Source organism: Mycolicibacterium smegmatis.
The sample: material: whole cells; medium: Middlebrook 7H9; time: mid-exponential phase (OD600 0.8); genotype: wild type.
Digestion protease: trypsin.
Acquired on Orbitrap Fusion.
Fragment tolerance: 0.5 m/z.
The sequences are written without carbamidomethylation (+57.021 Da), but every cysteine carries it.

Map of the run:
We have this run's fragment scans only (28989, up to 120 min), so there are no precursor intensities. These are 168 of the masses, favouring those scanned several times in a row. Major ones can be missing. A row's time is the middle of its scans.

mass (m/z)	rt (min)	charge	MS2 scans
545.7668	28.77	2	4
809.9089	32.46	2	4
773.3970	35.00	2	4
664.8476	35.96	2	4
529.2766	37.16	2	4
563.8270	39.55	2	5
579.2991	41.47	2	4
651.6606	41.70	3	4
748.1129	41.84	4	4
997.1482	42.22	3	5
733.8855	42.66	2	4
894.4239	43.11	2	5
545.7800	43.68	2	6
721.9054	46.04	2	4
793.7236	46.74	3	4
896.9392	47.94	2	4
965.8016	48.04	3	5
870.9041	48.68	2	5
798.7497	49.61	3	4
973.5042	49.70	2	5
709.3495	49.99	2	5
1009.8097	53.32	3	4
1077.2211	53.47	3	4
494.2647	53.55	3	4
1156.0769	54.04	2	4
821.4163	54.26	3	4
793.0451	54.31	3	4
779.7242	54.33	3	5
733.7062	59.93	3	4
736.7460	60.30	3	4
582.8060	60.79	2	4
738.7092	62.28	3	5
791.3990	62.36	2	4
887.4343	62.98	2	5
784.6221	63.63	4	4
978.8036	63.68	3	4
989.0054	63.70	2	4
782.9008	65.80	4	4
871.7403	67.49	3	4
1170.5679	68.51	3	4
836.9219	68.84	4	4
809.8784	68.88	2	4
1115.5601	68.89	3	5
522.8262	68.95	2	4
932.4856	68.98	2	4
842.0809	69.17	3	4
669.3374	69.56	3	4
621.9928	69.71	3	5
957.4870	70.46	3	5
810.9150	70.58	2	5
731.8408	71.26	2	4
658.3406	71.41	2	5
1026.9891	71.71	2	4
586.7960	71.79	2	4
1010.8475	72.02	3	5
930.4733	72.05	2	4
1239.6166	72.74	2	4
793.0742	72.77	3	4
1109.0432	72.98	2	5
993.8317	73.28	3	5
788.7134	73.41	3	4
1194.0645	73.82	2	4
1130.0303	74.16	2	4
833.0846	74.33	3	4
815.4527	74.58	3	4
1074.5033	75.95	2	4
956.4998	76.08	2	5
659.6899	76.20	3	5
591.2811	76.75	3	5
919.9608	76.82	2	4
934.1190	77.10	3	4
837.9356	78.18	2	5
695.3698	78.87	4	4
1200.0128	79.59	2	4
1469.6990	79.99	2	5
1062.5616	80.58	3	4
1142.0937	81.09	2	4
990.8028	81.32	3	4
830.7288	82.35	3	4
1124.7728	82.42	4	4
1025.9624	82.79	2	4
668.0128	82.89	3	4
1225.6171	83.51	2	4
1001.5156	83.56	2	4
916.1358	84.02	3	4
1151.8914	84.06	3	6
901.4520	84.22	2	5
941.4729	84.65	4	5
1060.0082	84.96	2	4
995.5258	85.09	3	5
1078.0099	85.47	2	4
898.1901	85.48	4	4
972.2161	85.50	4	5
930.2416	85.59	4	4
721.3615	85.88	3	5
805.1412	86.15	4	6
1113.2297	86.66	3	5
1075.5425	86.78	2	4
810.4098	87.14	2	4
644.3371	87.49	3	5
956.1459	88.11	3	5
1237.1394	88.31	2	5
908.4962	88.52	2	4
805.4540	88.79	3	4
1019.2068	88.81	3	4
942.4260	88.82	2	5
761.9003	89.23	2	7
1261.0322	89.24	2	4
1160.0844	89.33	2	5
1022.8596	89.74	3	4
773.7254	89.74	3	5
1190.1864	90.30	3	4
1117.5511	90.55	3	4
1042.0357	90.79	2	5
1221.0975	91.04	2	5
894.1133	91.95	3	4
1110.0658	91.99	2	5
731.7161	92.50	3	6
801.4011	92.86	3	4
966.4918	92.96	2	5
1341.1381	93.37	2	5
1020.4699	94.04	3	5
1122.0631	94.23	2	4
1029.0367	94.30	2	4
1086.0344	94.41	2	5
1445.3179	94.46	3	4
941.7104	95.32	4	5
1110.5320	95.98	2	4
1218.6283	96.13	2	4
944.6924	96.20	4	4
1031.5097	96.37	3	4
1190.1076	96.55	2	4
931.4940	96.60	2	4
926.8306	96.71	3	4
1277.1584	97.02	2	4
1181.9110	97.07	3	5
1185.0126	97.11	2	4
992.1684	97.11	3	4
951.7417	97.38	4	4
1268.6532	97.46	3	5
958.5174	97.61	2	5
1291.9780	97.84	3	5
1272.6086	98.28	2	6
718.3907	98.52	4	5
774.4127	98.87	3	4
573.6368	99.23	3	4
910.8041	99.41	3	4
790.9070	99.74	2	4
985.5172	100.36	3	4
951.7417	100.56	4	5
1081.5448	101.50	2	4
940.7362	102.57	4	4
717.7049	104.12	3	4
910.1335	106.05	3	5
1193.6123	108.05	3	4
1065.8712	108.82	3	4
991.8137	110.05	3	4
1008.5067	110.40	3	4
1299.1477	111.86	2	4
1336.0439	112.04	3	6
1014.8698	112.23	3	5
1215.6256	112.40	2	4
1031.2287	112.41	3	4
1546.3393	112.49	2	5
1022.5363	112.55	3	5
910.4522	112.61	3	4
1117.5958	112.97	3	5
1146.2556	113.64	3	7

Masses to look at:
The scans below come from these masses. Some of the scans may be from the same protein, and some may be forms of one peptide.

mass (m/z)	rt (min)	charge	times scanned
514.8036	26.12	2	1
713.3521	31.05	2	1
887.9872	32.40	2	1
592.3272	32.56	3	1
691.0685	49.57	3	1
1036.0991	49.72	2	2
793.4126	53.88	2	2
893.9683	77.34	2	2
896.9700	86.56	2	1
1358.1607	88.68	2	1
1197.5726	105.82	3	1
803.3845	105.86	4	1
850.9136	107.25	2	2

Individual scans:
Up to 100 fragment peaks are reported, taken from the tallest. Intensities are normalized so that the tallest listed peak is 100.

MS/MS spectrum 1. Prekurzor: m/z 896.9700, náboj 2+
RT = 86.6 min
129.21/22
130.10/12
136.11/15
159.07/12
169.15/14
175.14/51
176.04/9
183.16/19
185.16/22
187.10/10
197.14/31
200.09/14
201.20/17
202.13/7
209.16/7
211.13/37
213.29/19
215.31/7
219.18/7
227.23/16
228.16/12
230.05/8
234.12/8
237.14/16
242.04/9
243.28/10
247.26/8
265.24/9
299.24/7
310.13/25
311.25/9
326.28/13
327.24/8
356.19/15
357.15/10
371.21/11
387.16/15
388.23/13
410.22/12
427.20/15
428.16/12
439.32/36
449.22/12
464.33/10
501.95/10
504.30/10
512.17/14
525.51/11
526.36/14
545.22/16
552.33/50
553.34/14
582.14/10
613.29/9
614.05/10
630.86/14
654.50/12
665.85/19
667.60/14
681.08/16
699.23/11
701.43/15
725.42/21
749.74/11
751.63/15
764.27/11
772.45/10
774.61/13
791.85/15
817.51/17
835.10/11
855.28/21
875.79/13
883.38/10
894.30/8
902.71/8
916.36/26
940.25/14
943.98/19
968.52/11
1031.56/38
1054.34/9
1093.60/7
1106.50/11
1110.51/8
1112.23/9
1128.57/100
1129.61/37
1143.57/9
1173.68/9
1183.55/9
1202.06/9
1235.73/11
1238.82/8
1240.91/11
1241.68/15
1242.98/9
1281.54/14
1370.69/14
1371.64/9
Putative peptide: LPVIELPDTEVAEPDR [99%]
Source protein: Phosphoenolpyruvate-protein phosphotransferase (MSMEI_0086, I7FCF3)
Assignments:
1128.57	y10
175.14	y1
552.33	b5
1031.56	y9
211.13	b2
1129.61	y10 isotope
916.36	y8
310.13	b3
183.16	a2
387.16	y3
791.85	y14++
1241.68	y11
1370.69	y12
553.34	b5 isotope
1371.64	y12 isotope
1110.51	y10-H2O

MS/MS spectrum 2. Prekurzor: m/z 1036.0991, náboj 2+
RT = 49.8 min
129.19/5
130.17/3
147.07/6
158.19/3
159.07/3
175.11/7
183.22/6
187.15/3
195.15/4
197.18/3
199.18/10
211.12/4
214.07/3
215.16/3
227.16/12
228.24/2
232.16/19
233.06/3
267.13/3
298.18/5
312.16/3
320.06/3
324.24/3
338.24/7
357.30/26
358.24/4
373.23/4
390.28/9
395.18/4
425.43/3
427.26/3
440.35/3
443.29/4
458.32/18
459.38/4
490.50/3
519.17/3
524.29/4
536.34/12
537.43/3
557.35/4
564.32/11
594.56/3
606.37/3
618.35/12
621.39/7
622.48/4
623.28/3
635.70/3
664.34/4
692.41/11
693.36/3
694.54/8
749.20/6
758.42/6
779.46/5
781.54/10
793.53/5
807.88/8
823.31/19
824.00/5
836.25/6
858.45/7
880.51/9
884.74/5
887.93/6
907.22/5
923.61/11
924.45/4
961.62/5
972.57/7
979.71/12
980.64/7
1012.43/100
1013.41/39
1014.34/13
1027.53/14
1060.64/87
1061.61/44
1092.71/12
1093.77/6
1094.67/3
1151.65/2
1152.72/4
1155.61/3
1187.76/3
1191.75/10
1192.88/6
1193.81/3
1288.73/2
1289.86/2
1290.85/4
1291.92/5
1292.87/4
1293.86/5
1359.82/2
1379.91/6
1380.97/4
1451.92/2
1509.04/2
Putative peptide: IIAEHGASTVLVVSHVTPIK [99%]
Source protein: Phosphoglycerate mutase (MSMEG_4305, A0R094)
Assignments:
357.30	y3
823.31	y16++
458.32	y4
979.71	y9 or y19++
536.34	a5
1092.71	y10
227.16	b2
564.32	b5
692.41	b7
781.54	y7
199.18	a2
1191.75	y11 or b12
880.51	b9 or y8
694.54	y6
621.39	b6
1093.77	y10 isotope
147.07	y1
1379.91	y13
779.46	b8
298.18	b3
129.19	y1-H2O
358.24	y3 isotope
1380.97	y13 isotope
557.35	y5
459.38	y4 isotope
1290.85	b13
664.34	a7
427.26	b4
440.35	y4-H2O
693.36	b7 isotope
1359.82	b14-H2O

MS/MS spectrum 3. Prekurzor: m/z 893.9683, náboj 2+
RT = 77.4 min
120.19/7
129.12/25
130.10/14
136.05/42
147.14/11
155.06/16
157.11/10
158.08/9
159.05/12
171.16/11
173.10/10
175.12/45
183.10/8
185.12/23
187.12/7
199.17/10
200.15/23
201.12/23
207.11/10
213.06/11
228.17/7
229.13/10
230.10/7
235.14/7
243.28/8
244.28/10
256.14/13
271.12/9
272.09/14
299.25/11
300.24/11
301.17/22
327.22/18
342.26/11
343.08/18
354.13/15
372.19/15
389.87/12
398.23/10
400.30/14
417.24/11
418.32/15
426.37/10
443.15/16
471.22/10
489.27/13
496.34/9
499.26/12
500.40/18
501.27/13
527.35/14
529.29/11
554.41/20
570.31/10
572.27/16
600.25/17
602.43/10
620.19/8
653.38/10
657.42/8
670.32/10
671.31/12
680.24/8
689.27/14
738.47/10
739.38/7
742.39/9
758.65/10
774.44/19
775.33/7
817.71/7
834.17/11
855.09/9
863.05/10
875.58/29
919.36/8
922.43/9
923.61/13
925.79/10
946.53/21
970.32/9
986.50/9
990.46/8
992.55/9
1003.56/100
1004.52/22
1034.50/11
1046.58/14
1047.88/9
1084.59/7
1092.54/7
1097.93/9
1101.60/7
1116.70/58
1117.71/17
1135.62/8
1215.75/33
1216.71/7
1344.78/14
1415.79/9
Putative peptide: ATGAAAEVLGATATLAQDR [99%]
Source protein: Phosphoenolpyruvate-protein phosphotransferase (MSMEI_0086, I7FCF3)
Assignments:
1003.56	y10
1116.70	y11
175.12	y1
1215.75	y12
875.58	y8
301.17	b4
1004.52	y10 isotope
946.53	y9
774.44	y7
1117.71	y11 isotope
155.06	b2-H2O
443.15	b6
572.27	b7
418.32	y3
354.13	b5-H2O
372.19	b5
1344.78	y13
489.27	y4
671.31	b8
173.10	b2
471.22	y4-H2O
653.38	b8-H2O
602.43	y5
157.11	y1-H2O
1415.79	y14
986.50	y10-NH3
1216.71	y12 isotope
775.33	y7 isotope
1084.59	b13

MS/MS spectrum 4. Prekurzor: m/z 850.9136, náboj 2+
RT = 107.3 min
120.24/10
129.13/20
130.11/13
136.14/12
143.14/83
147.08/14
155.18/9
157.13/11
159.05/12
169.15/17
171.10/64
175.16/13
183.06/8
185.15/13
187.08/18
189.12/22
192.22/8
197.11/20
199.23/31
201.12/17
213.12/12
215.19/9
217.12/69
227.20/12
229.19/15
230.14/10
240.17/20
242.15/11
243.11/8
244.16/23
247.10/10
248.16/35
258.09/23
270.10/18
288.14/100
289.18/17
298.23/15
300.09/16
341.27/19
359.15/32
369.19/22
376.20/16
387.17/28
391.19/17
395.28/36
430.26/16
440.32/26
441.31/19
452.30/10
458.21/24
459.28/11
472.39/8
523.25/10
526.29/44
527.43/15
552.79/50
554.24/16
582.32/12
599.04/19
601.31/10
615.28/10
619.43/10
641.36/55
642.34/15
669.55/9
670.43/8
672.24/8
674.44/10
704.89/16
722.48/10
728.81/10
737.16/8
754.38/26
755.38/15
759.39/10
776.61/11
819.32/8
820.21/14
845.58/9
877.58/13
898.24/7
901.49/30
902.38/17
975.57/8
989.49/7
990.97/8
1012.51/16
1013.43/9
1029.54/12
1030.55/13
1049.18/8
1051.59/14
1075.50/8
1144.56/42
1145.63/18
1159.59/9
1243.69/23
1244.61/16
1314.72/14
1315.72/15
Putative peptide: AVSEAVDQFIDMFTK [99%]
Source protein: Phosphoenolpyruvate-protein phosphotransferase (MSMEI_0086, I7FCF3)
Assignments:
143.14	a2
171.10	b2
641.36	y5
526.29	y4
1144.56	y9
395.28	y3
248.16	y2
359.15	a4
901.49	y7
387.17	b4
754.38	y6
440.32	b5-H2O
458.21	b5
1243.69	y10
258.09	b3
369.19	b4-H2O
129.13	y1-H2O
240.17	b3-H2O
1145.63	y9 isotope
902.38	y7 isotope
1012.51	y8-NH3
430.26	a5
1244.61	y10 isotope
527.43	y4 isotope
642.34	y5 isotope
755.38	y6 isotope
1314.72	y11
147.08	y1
1029.54	y8
120.24	immonium F
722.48	y12++
1013.43	y8-NH3 isotope
672.24	b7

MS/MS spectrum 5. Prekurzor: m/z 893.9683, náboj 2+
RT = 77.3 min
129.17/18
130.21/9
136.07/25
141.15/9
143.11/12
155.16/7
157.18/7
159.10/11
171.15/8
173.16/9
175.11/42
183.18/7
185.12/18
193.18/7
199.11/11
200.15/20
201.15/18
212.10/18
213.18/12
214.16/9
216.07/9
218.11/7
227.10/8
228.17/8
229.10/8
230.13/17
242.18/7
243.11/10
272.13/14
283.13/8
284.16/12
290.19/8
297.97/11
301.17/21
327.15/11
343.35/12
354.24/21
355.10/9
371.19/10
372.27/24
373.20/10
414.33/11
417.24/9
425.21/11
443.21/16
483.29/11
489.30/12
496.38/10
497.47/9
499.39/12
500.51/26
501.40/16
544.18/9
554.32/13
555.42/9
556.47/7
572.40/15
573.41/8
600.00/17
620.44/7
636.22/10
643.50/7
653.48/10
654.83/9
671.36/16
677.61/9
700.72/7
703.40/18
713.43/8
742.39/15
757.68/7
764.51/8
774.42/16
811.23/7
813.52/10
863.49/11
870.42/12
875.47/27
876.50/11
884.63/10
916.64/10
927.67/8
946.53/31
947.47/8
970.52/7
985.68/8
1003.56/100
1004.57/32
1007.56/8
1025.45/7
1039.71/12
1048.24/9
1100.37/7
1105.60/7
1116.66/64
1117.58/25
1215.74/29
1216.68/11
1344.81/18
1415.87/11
The same precursor as scan 3 and at about the same time. Shared peaks include that scan's y7, y8, y9, y10, y11, y12, y13 and y14.
Putative peptide: ATGAAAEVLGATATLAQDR [99%]
Source protein: Phosphoenolpyruvate-protein phosphotransferase (MSMEI_0086, I7FCF3)
Assignments:
1003.56	y10
1116.66	y11
175.11	y1
1004.57	y10 isotope
946.53	y9
1215.74	y12
875.47	y8
1117.58	y11 isotope
372.27	b5
354.24	b5-H2O
301.17	b4
212.10	b3-H2O
703.40	y6
1344.81	y13
230.13	b3
671.36	b8
774.42	y7
443.21	b6
572.40	b7
272.13	y2-H2O
554.32	b7-H2O
489.30	y4
425.21	b6-H2O
876.50	y8 isotope
1415.87	y14
1216.68	y12 isotope
173.16	b2
283.13	b4-H2O
290.19	y2
947.47	y9 isotope
157.18	y1-H2O
643.50	a8
155.16	b2-H2O

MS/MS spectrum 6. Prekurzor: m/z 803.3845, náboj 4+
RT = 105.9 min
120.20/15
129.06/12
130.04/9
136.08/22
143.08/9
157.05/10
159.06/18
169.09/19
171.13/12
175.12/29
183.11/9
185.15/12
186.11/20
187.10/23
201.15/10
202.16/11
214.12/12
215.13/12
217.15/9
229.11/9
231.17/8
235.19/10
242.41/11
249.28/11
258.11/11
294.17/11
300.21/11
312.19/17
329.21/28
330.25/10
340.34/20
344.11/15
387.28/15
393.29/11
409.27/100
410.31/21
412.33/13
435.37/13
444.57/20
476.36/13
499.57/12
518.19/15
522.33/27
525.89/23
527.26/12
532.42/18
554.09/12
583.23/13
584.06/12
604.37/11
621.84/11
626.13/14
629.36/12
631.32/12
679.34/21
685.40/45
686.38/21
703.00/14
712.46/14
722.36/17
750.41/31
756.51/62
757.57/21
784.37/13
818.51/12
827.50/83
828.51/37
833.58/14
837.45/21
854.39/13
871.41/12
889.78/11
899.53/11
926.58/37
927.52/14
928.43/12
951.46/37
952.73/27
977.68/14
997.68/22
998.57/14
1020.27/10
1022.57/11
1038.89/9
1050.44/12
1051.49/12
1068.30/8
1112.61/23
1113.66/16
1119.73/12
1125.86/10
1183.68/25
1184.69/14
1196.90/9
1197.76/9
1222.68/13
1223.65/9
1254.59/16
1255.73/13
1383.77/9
Putative peptide: IRDFM(ox)ASNVDGFDTLEEAADAVAAYLPHR [99%]
Source protein: Hydrolase, alpha/beta fold family protein (MSMEG_5209, A0R2R7)
Assignments:
409.27	y3
827.50	y7
756.51	y6
685.40	y5
828.51	y7 isotope
951.46	b8
926.58	y8
750.41	b6
175.12	y1
522.33	y4
1183.68	y11
1112.61	y10
525.89	b9++
997.68	y9
136.08	immonium Y
686.38	y5 isotope
410.31	y3 isotope
837.45	b7
757.57	y6 isotope
679.34	b5
340.34	b5++
532.42	b4
312.19	y2
722.36	a6
1113.66	y10 isotope
1254.59	y12 or b24-H2O++
120.20	immonium F
1184.69	y11 isotope
927.52	y8 isotope
998.57	y9 isotope
476.36	b8++
294.17	y2-H2O
1022.57	a9
1383.77	y13

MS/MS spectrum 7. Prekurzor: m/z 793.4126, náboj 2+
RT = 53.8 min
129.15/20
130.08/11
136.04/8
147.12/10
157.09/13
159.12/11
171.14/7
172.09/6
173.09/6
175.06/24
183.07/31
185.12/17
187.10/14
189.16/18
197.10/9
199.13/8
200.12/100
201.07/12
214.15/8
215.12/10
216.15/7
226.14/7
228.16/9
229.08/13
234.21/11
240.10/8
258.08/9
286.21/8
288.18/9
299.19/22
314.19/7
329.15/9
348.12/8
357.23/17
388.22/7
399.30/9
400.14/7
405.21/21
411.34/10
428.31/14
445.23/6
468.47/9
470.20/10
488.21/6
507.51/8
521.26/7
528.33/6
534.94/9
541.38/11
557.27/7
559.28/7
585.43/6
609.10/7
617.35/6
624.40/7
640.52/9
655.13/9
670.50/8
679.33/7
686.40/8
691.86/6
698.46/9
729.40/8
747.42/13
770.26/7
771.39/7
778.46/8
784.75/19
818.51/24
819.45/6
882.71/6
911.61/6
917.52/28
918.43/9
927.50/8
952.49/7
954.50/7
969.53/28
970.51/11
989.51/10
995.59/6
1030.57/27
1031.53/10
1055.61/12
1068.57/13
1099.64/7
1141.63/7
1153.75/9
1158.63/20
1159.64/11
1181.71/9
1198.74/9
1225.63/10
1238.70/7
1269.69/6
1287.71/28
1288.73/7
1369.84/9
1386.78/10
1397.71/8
Putative peptide: AQVEQIVARDDTALG [99%]
Source protein: GAF domain, putative (MSMEG_4553, A0R0Y6)
Assignments:
200.12	b2
183.07	b2-NH3
1287.71	y12
917.52	y9
1030.57	y10
818.51	y8
299.19	b3
1158.63	y11
189.16	y2
428.31	b4
747.42	y7
1159.64	y11 isotope
1225.63	b11
1386.78	y13
1031.53	y10 isotope
918.43	y9 isotope
1397.71	b13
729.40	y7-H2O
1141.63	y11-NH3
1288.73	y12 isotope
171.14	y2-H2O
819.45	y8 isotope
528.33	a5
1269.69	y12-H2O
995.59	b9

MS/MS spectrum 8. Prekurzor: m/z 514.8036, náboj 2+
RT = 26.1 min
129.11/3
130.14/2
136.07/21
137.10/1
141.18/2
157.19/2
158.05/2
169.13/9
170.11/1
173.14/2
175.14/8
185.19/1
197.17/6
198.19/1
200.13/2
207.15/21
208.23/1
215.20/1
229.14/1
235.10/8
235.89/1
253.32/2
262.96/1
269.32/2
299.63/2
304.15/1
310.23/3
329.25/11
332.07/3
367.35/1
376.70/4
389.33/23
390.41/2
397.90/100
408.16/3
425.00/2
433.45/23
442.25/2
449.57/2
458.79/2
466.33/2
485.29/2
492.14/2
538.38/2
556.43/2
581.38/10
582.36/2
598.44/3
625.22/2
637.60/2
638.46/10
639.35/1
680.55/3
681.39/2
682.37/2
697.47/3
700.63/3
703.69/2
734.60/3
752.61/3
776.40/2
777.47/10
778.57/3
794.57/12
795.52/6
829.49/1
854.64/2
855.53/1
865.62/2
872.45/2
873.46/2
Putative peptide: YAPVIRPGR [99%]
Source protein: Phosphoenolpyruvate-protein phosphotransferase (MSMEI_0086, I7FCF3)
Assignments:
397.90	y7++
433.45	y8++
207.15	a2
794.57	y7
329.25	y3
777.47	y7-NH3
581.38	y5-NH3
235.10	b2
175.14	y1
795.52	y7 isotope
598.44	y5
697.47	y6
778.57	y7-NH3 isotope
680.55	y6-NH3
332.07	b3
854.64	b8
157.19	y1-H2O
582.36	y5-NH3 isotope
855.53	b8 isotope

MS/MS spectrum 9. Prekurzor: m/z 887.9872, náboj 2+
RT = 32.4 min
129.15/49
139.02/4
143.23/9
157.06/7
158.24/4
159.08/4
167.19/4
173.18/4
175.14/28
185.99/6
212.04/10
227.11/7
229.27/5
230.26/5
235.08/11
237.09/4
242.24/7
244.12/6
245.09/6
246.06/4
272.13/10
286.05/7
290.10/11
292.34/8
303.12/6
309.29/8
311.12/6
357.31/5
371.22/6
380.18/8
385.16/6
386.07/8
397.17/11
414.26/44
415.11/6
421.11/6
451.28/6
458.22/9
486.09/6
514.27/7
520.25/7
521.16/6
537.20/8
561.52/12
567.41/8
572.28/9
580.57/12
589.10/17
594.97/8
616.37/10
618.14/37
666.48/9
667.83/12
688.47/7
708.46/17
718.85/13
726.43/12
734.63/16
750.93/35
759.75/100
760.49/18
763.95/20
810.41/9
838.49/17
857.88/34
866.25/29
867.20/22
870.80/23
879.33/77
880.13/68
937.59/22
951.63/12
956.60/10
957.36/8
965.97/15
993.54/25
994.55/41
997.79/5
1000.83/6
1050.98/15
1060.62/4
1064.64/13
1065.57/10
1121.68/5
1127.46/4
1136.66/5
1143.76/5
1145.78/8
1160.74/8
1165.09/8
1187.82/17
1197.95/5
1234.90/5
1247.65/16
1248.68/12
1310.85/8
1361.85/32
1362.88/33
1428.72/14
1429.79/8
Putative peptide: AADRPTVLLLHGGGQNR [99%]
Source protein: Hydrolase, alpha/beta fold family protein (MSMEG_5209, A0R2R7)
Assignments:
759.75	y14++
879.33	precursor-H2O++
414.26	b4
1362.88	y13 isotope
1361.85	y13
175.14	y1
937.59	b9
1187.82	b11
838.49	y8
708.46	y7-NH3
1064.64	y10
951.63	y9
397.17	b4-NH3
1065.57	y10 isotope
272.13	y2-NH3
143.23	b2
1145.78	y11-H2O
514.27	y5-NH3
157.06	y1-H2O
415.11	b4 isotope
230.26	a3

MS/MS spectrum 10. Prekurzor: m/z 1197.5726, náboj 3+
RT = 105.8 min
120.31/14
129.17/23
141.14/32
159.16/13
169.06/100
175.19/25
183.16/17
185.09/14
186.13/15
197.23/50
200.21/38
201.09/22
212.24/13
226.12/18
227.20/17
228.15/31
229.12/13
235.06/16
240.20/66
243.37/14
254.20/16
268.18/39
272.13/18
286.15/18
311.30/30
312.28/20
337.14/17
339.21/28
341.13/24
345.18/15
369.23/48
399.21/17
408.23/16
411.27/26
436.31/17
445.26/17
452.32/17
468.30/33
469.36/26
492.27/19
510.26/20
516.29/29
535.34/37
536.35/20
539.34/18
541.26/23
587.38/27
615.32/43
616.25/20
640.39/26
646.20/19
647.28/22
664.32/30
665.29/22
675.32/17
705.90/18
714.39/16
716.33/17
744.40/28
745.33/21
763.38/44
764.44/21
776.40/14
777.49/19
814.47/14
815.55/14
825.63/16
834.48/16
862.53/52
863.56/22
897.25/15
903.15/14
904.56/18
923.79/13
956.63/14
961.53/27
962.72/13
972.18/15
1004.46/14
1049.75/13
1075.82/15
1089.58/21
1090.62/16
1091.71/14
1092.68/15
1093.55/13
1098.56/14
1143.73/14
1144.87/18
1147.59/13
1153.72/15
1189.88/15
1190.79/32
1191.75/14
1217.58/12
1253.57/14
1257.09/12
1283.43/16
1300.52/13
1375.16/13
Putative peptide: VPAAEFVELSDAGHTAAGDDNDAFTQVVVEFVNR [99%]
Source protein: Hydrolase, alpha/beta fold family protein (MSMEG_5209, A0R2R7)
Assignments:
169.06	a2
240.20	a3
862.53	y7
197.23	b2
763.38	y6
615.32	b6
268.18	b3
535.34	y4
468.30	b5
1190.79	y10
664.32	y5
339.21	b4
961.53	y8
587.38	a6
175.19	y1
863.56	y7 isotope
1089.58	y9
764.44	y6 isotope
616.25	b6 isotope
272.13	y2-NH3
1090.62	y9 isotope
714.39	b7
1191.75	y10 isotope
956.63	b9
962.72	y8 isotope

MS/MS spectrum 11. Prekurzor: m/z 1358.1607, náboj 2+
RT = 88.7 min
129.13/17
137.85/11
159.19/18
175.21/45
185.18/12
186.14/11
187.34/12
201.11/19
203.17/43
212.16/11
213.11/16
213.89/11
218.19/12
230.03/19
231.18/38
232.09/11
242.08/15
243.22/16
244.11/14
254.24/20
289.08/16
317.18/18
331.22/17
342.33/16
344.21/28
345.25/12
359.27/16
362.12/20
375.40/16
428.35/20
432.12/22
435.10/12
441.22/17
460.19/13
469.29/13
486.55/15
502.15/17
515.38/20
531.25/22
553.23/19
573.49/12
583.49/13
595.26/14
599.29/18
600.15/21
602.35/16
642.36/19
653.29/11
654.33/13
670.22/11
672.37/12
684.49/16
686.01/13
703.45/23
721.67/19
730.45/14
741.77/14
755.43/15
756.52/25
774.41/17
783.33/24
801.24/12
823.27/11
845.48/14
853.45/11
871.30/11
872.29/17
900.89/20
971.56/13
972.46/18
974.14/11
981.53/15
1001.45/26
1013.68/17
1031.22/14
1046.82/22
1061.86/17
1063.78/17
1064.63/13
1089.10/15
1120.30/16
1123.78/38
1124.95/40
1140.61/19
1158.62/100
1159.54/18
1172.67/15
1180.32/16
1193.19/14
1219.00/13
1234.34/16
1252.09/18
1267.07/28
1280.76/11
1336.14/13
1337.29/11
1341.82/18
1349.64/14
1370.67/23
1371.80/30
Putative peptide: MVLLDGTAGTVTADPDPSEAATAVDAAR [99%]
Source protein: Phosphoenolpyruvate-protein phosphotransferase (MSMEI_0086, I7FCF3)
Assignments:
1158.62	y12
175.21	y1
203.17	a2
231.18	b2
344.21	b3
703.45	y7
1370.67	y14
432.12	y4
531.25	y5
1140.61	y12-H2O
317.18	y3
774.41	y8
213.11	b2-H2O
602.35	y6
730.45	b7
845.48	y9
686.01	y14++

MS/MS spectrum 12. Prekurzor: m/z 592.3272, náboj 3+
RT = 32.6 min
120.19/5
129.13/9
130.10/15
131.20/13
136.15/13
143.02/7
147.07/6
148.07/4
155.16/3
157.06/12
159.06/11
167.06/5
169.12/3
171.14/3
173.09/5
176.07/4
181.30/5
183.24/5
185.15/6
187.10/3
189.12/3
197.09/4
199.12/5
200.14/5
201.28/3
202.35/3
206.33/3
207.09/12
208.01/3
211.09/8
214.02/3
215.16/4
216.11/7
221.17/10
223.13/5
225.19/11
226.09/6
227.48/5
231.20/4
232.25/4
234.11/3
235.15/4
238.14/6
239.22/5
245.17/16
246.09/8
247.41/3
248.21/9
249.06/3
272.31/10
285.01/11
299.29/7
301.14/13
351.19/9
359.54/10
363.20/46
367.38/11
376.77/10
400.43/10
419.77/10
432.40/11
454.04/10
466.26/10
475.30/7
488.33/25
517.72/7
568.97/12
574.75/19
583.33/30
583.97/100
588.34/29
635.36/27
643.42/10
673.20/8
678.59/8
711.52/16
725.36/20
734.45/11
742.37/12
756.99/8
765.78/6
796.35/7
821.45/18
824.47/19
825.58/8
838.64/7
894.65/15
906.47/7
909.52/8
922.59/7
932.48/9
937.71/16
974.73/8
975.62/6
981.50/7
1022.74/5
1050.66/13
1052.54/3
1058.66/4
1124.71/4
Putative peptide: AADRPTVLLLHGGGQNR [90%]
Source protein: Hydrolase, alpha/beta fold family protein (MSMEG_5209, A0R2R7)
Assignments:
363.20	y7++
588.34	y6
725.36	y7
824.47	b8
821.45	y8-NH3
711.52	b7
937.71	b9
1050.66	b10
568.97	y16+++
419.77	y8++
825.58	b8 isotope
143.02	b2

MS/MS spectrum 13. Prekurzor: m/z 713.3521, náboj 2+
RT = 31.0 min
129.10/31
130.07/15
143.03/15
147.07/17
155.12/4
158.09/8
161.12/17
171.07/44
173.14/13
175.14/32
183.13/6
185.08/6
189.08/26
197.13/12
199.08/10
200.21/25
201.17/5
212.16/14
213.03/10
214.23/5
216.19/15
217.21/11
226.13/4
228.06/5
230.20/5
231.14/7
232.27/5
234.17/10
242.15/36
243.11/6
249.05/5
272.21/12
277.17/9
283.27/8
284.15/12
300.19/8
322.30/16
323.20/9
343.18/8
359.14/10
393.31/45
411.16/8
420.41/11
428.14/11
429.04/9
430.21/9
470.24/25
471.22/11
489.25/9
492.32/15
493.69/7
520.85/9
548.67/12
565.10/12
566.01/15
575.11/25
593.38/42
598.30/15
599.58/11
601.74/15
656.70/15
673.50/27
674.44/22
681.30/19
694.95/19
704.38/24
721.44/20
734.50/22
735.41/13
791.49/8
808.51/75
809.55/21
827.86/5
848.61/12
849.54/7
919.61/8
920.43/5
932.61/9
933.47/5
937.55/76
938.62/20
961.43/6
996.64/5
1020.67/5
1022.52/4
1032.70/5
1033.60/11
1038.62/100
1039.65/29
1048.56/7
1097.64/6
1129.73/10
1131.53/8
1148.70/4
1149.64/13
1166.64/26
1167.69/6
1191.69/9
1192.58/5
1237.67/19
Putative peptide: STAQTESQTVAFR [99%]
Source protein: Hydrolase, alpha/beta fold family protein (MSMEG_5209, A0R2R7)
Assignments:
1038.62	y9
937.55	y8
808.51	y7
393.31	y3
171.07	b2-H2O
593.38	y5
242.15	b3-H2O
175.14	y1
1039.65	y9 isotope
1166.64	y10
189.08	b2
809.55	y7 isotope
721.44	y6
938.62	y8 isotope
1237.67	y11
161.12	a2
322.30	y2
492.32	y4
1149.64	y10-NH3
1033.60	b10
489.25	b5
791.49	y7-NH3
158.09	y1-NH3
1167.69	y10 isotope
1020.67	y9-H2O
1148.70	y10-H2O

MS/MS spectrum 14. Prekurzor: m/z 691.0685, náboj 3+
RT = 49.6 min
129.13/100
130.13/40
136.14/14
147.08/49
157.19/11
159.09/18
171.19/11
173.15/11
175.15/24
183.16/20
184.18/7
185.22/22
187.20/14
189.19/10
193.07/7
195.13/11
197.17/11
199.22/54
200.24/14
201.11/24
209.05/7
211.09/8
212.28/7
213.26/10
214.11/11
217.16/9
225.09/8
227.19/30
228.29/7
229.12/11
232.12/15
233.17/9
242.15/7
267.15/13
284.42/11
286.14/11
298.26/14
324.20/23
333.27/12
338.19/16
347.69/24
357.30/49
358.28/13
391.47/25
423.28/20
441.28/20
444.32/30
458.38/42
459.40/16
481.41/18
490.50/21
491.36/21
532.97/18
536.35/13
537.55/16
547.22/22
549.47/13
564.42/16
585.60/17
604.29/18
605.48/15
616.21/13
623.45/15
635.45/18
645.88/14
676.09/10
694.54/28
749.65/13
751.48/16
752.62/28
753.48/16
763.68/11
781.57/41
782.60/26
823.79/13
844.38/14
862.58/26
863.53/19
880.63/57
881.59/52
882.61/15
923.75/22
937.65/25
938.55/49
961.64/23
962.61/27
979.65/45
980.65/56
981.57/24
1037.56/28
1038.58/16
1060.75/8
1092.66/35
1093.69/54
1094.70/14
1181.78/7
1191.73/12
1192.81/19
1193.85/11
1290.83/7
Same neutral mass as scan 2, at another charge and at about the same time. Shared peaks include that scan's b3, b5, b13, y1, y3, y4, y6 and y7.
Putative peptide: IIAEHGASTVLVVSHVTPIK [99%]
Source protein: Phosphoglycerate mutase (MSMEG_4305, A0R094)
Assignments:
129.13	y1-H2O
880.63	y8
199.22	a2
357.30	y3
147.08	y1
458.38	y4
781.57	y7
1092.66	b11 or y10
227.19	b2
694.54	y6
962.61	y9-NH3
782.60	y7 isotope
862.58	y8-H2O or b9-H2O
391.47	y7++
961.64	y9-H2O or b10-H2O
547.22	y10++ or b11++
490.50	b10++ or y9++
459.40	y4 isotope
564.42	b5
751.48	a8
645.88	b13++
298.26	b3
536.35	a5
358.28	y3 isotope
1191.73	b12 or y11
242.15	y2-H2O
1290.83	b13

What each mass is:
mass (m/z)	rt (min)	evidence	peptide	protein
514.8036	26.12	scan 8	YAPVIRPGR	Phosphoenolpyruvate-protein phosphotransferase (I7FCF3)
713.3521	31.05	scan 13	STAQTESQTVAFR	Hydrolase, alpha/beta fold family protein (A0R2R7)
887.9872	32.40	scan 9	AADRPTVLLLHGGGQNR	Hydrolase, alpha/beta fold family protein (A0R2R7)
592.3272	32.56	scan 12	AADRPTVLLLHGGGQNR	Hydrolase, alpha/beta fold family protein (A0R2R7)
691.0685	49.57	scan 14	IIAEHGASTVLVVSHVTPIK	Phosphoglycerate mutase (A0R094)
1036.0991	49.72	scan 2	IIAEHGASTVLVVSHVTPIK	Phosphoglycerate mutase (A0R094)
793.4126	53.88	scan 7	AQVEQIVARDDTALG	GAF domain, putative (A0R0Y6)
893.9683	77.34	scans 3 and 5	ATGAAAEVLGATATLAQDR	Phosphoenolpyruvate-protein phosphotransferase (I7FCF3)
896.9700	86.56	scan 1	LPVIELPDTEVAEPDR	Phosphoenolpyruvate-protein phosphotransferase (I7FCF3)
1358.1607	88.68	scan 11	MVLLDGTAGTVTADPDPSEAATAVDAAR	Phosphoenolpyruvate-protein phosphotransferase (I7FCF3)
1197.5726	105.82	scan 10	VPAAEFVELSDAGHTAAGDDNDAFTQVVVEFVNR	Hydrolase, alpha/beta fold family protein (A0R2R7)
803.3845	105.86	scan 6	IRDFM(ox)ASNVDGFDTLEEAADAVAAYLPHR	Hydrolase, alpha/beta fold family protein (A0R2R7)
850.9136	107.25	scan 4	AVSEAVDQFIDMFTK	Phosphoenolpyruvate-protein phosphotransferase (I7FCF3)

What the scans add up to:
- Scans 1, 3, 4, 5, 8 and 11: 5 peptides of Phosphoenolpyruvate-protein phosphotransferase (MSMEI_0086, I7FCF3). These scans cover residues 61-85, 110-128, 147-161 and 259-286 of its 598 residues.
- Scans 6, 9, 10, 12 and 13: 4 peptides of Hydrolase, alpha/beta fold family protein (MSMEG_5209, A0R2R7). These scans cover residues 2-14, 33-49, 149-177 and 254-287 of its 287 residues.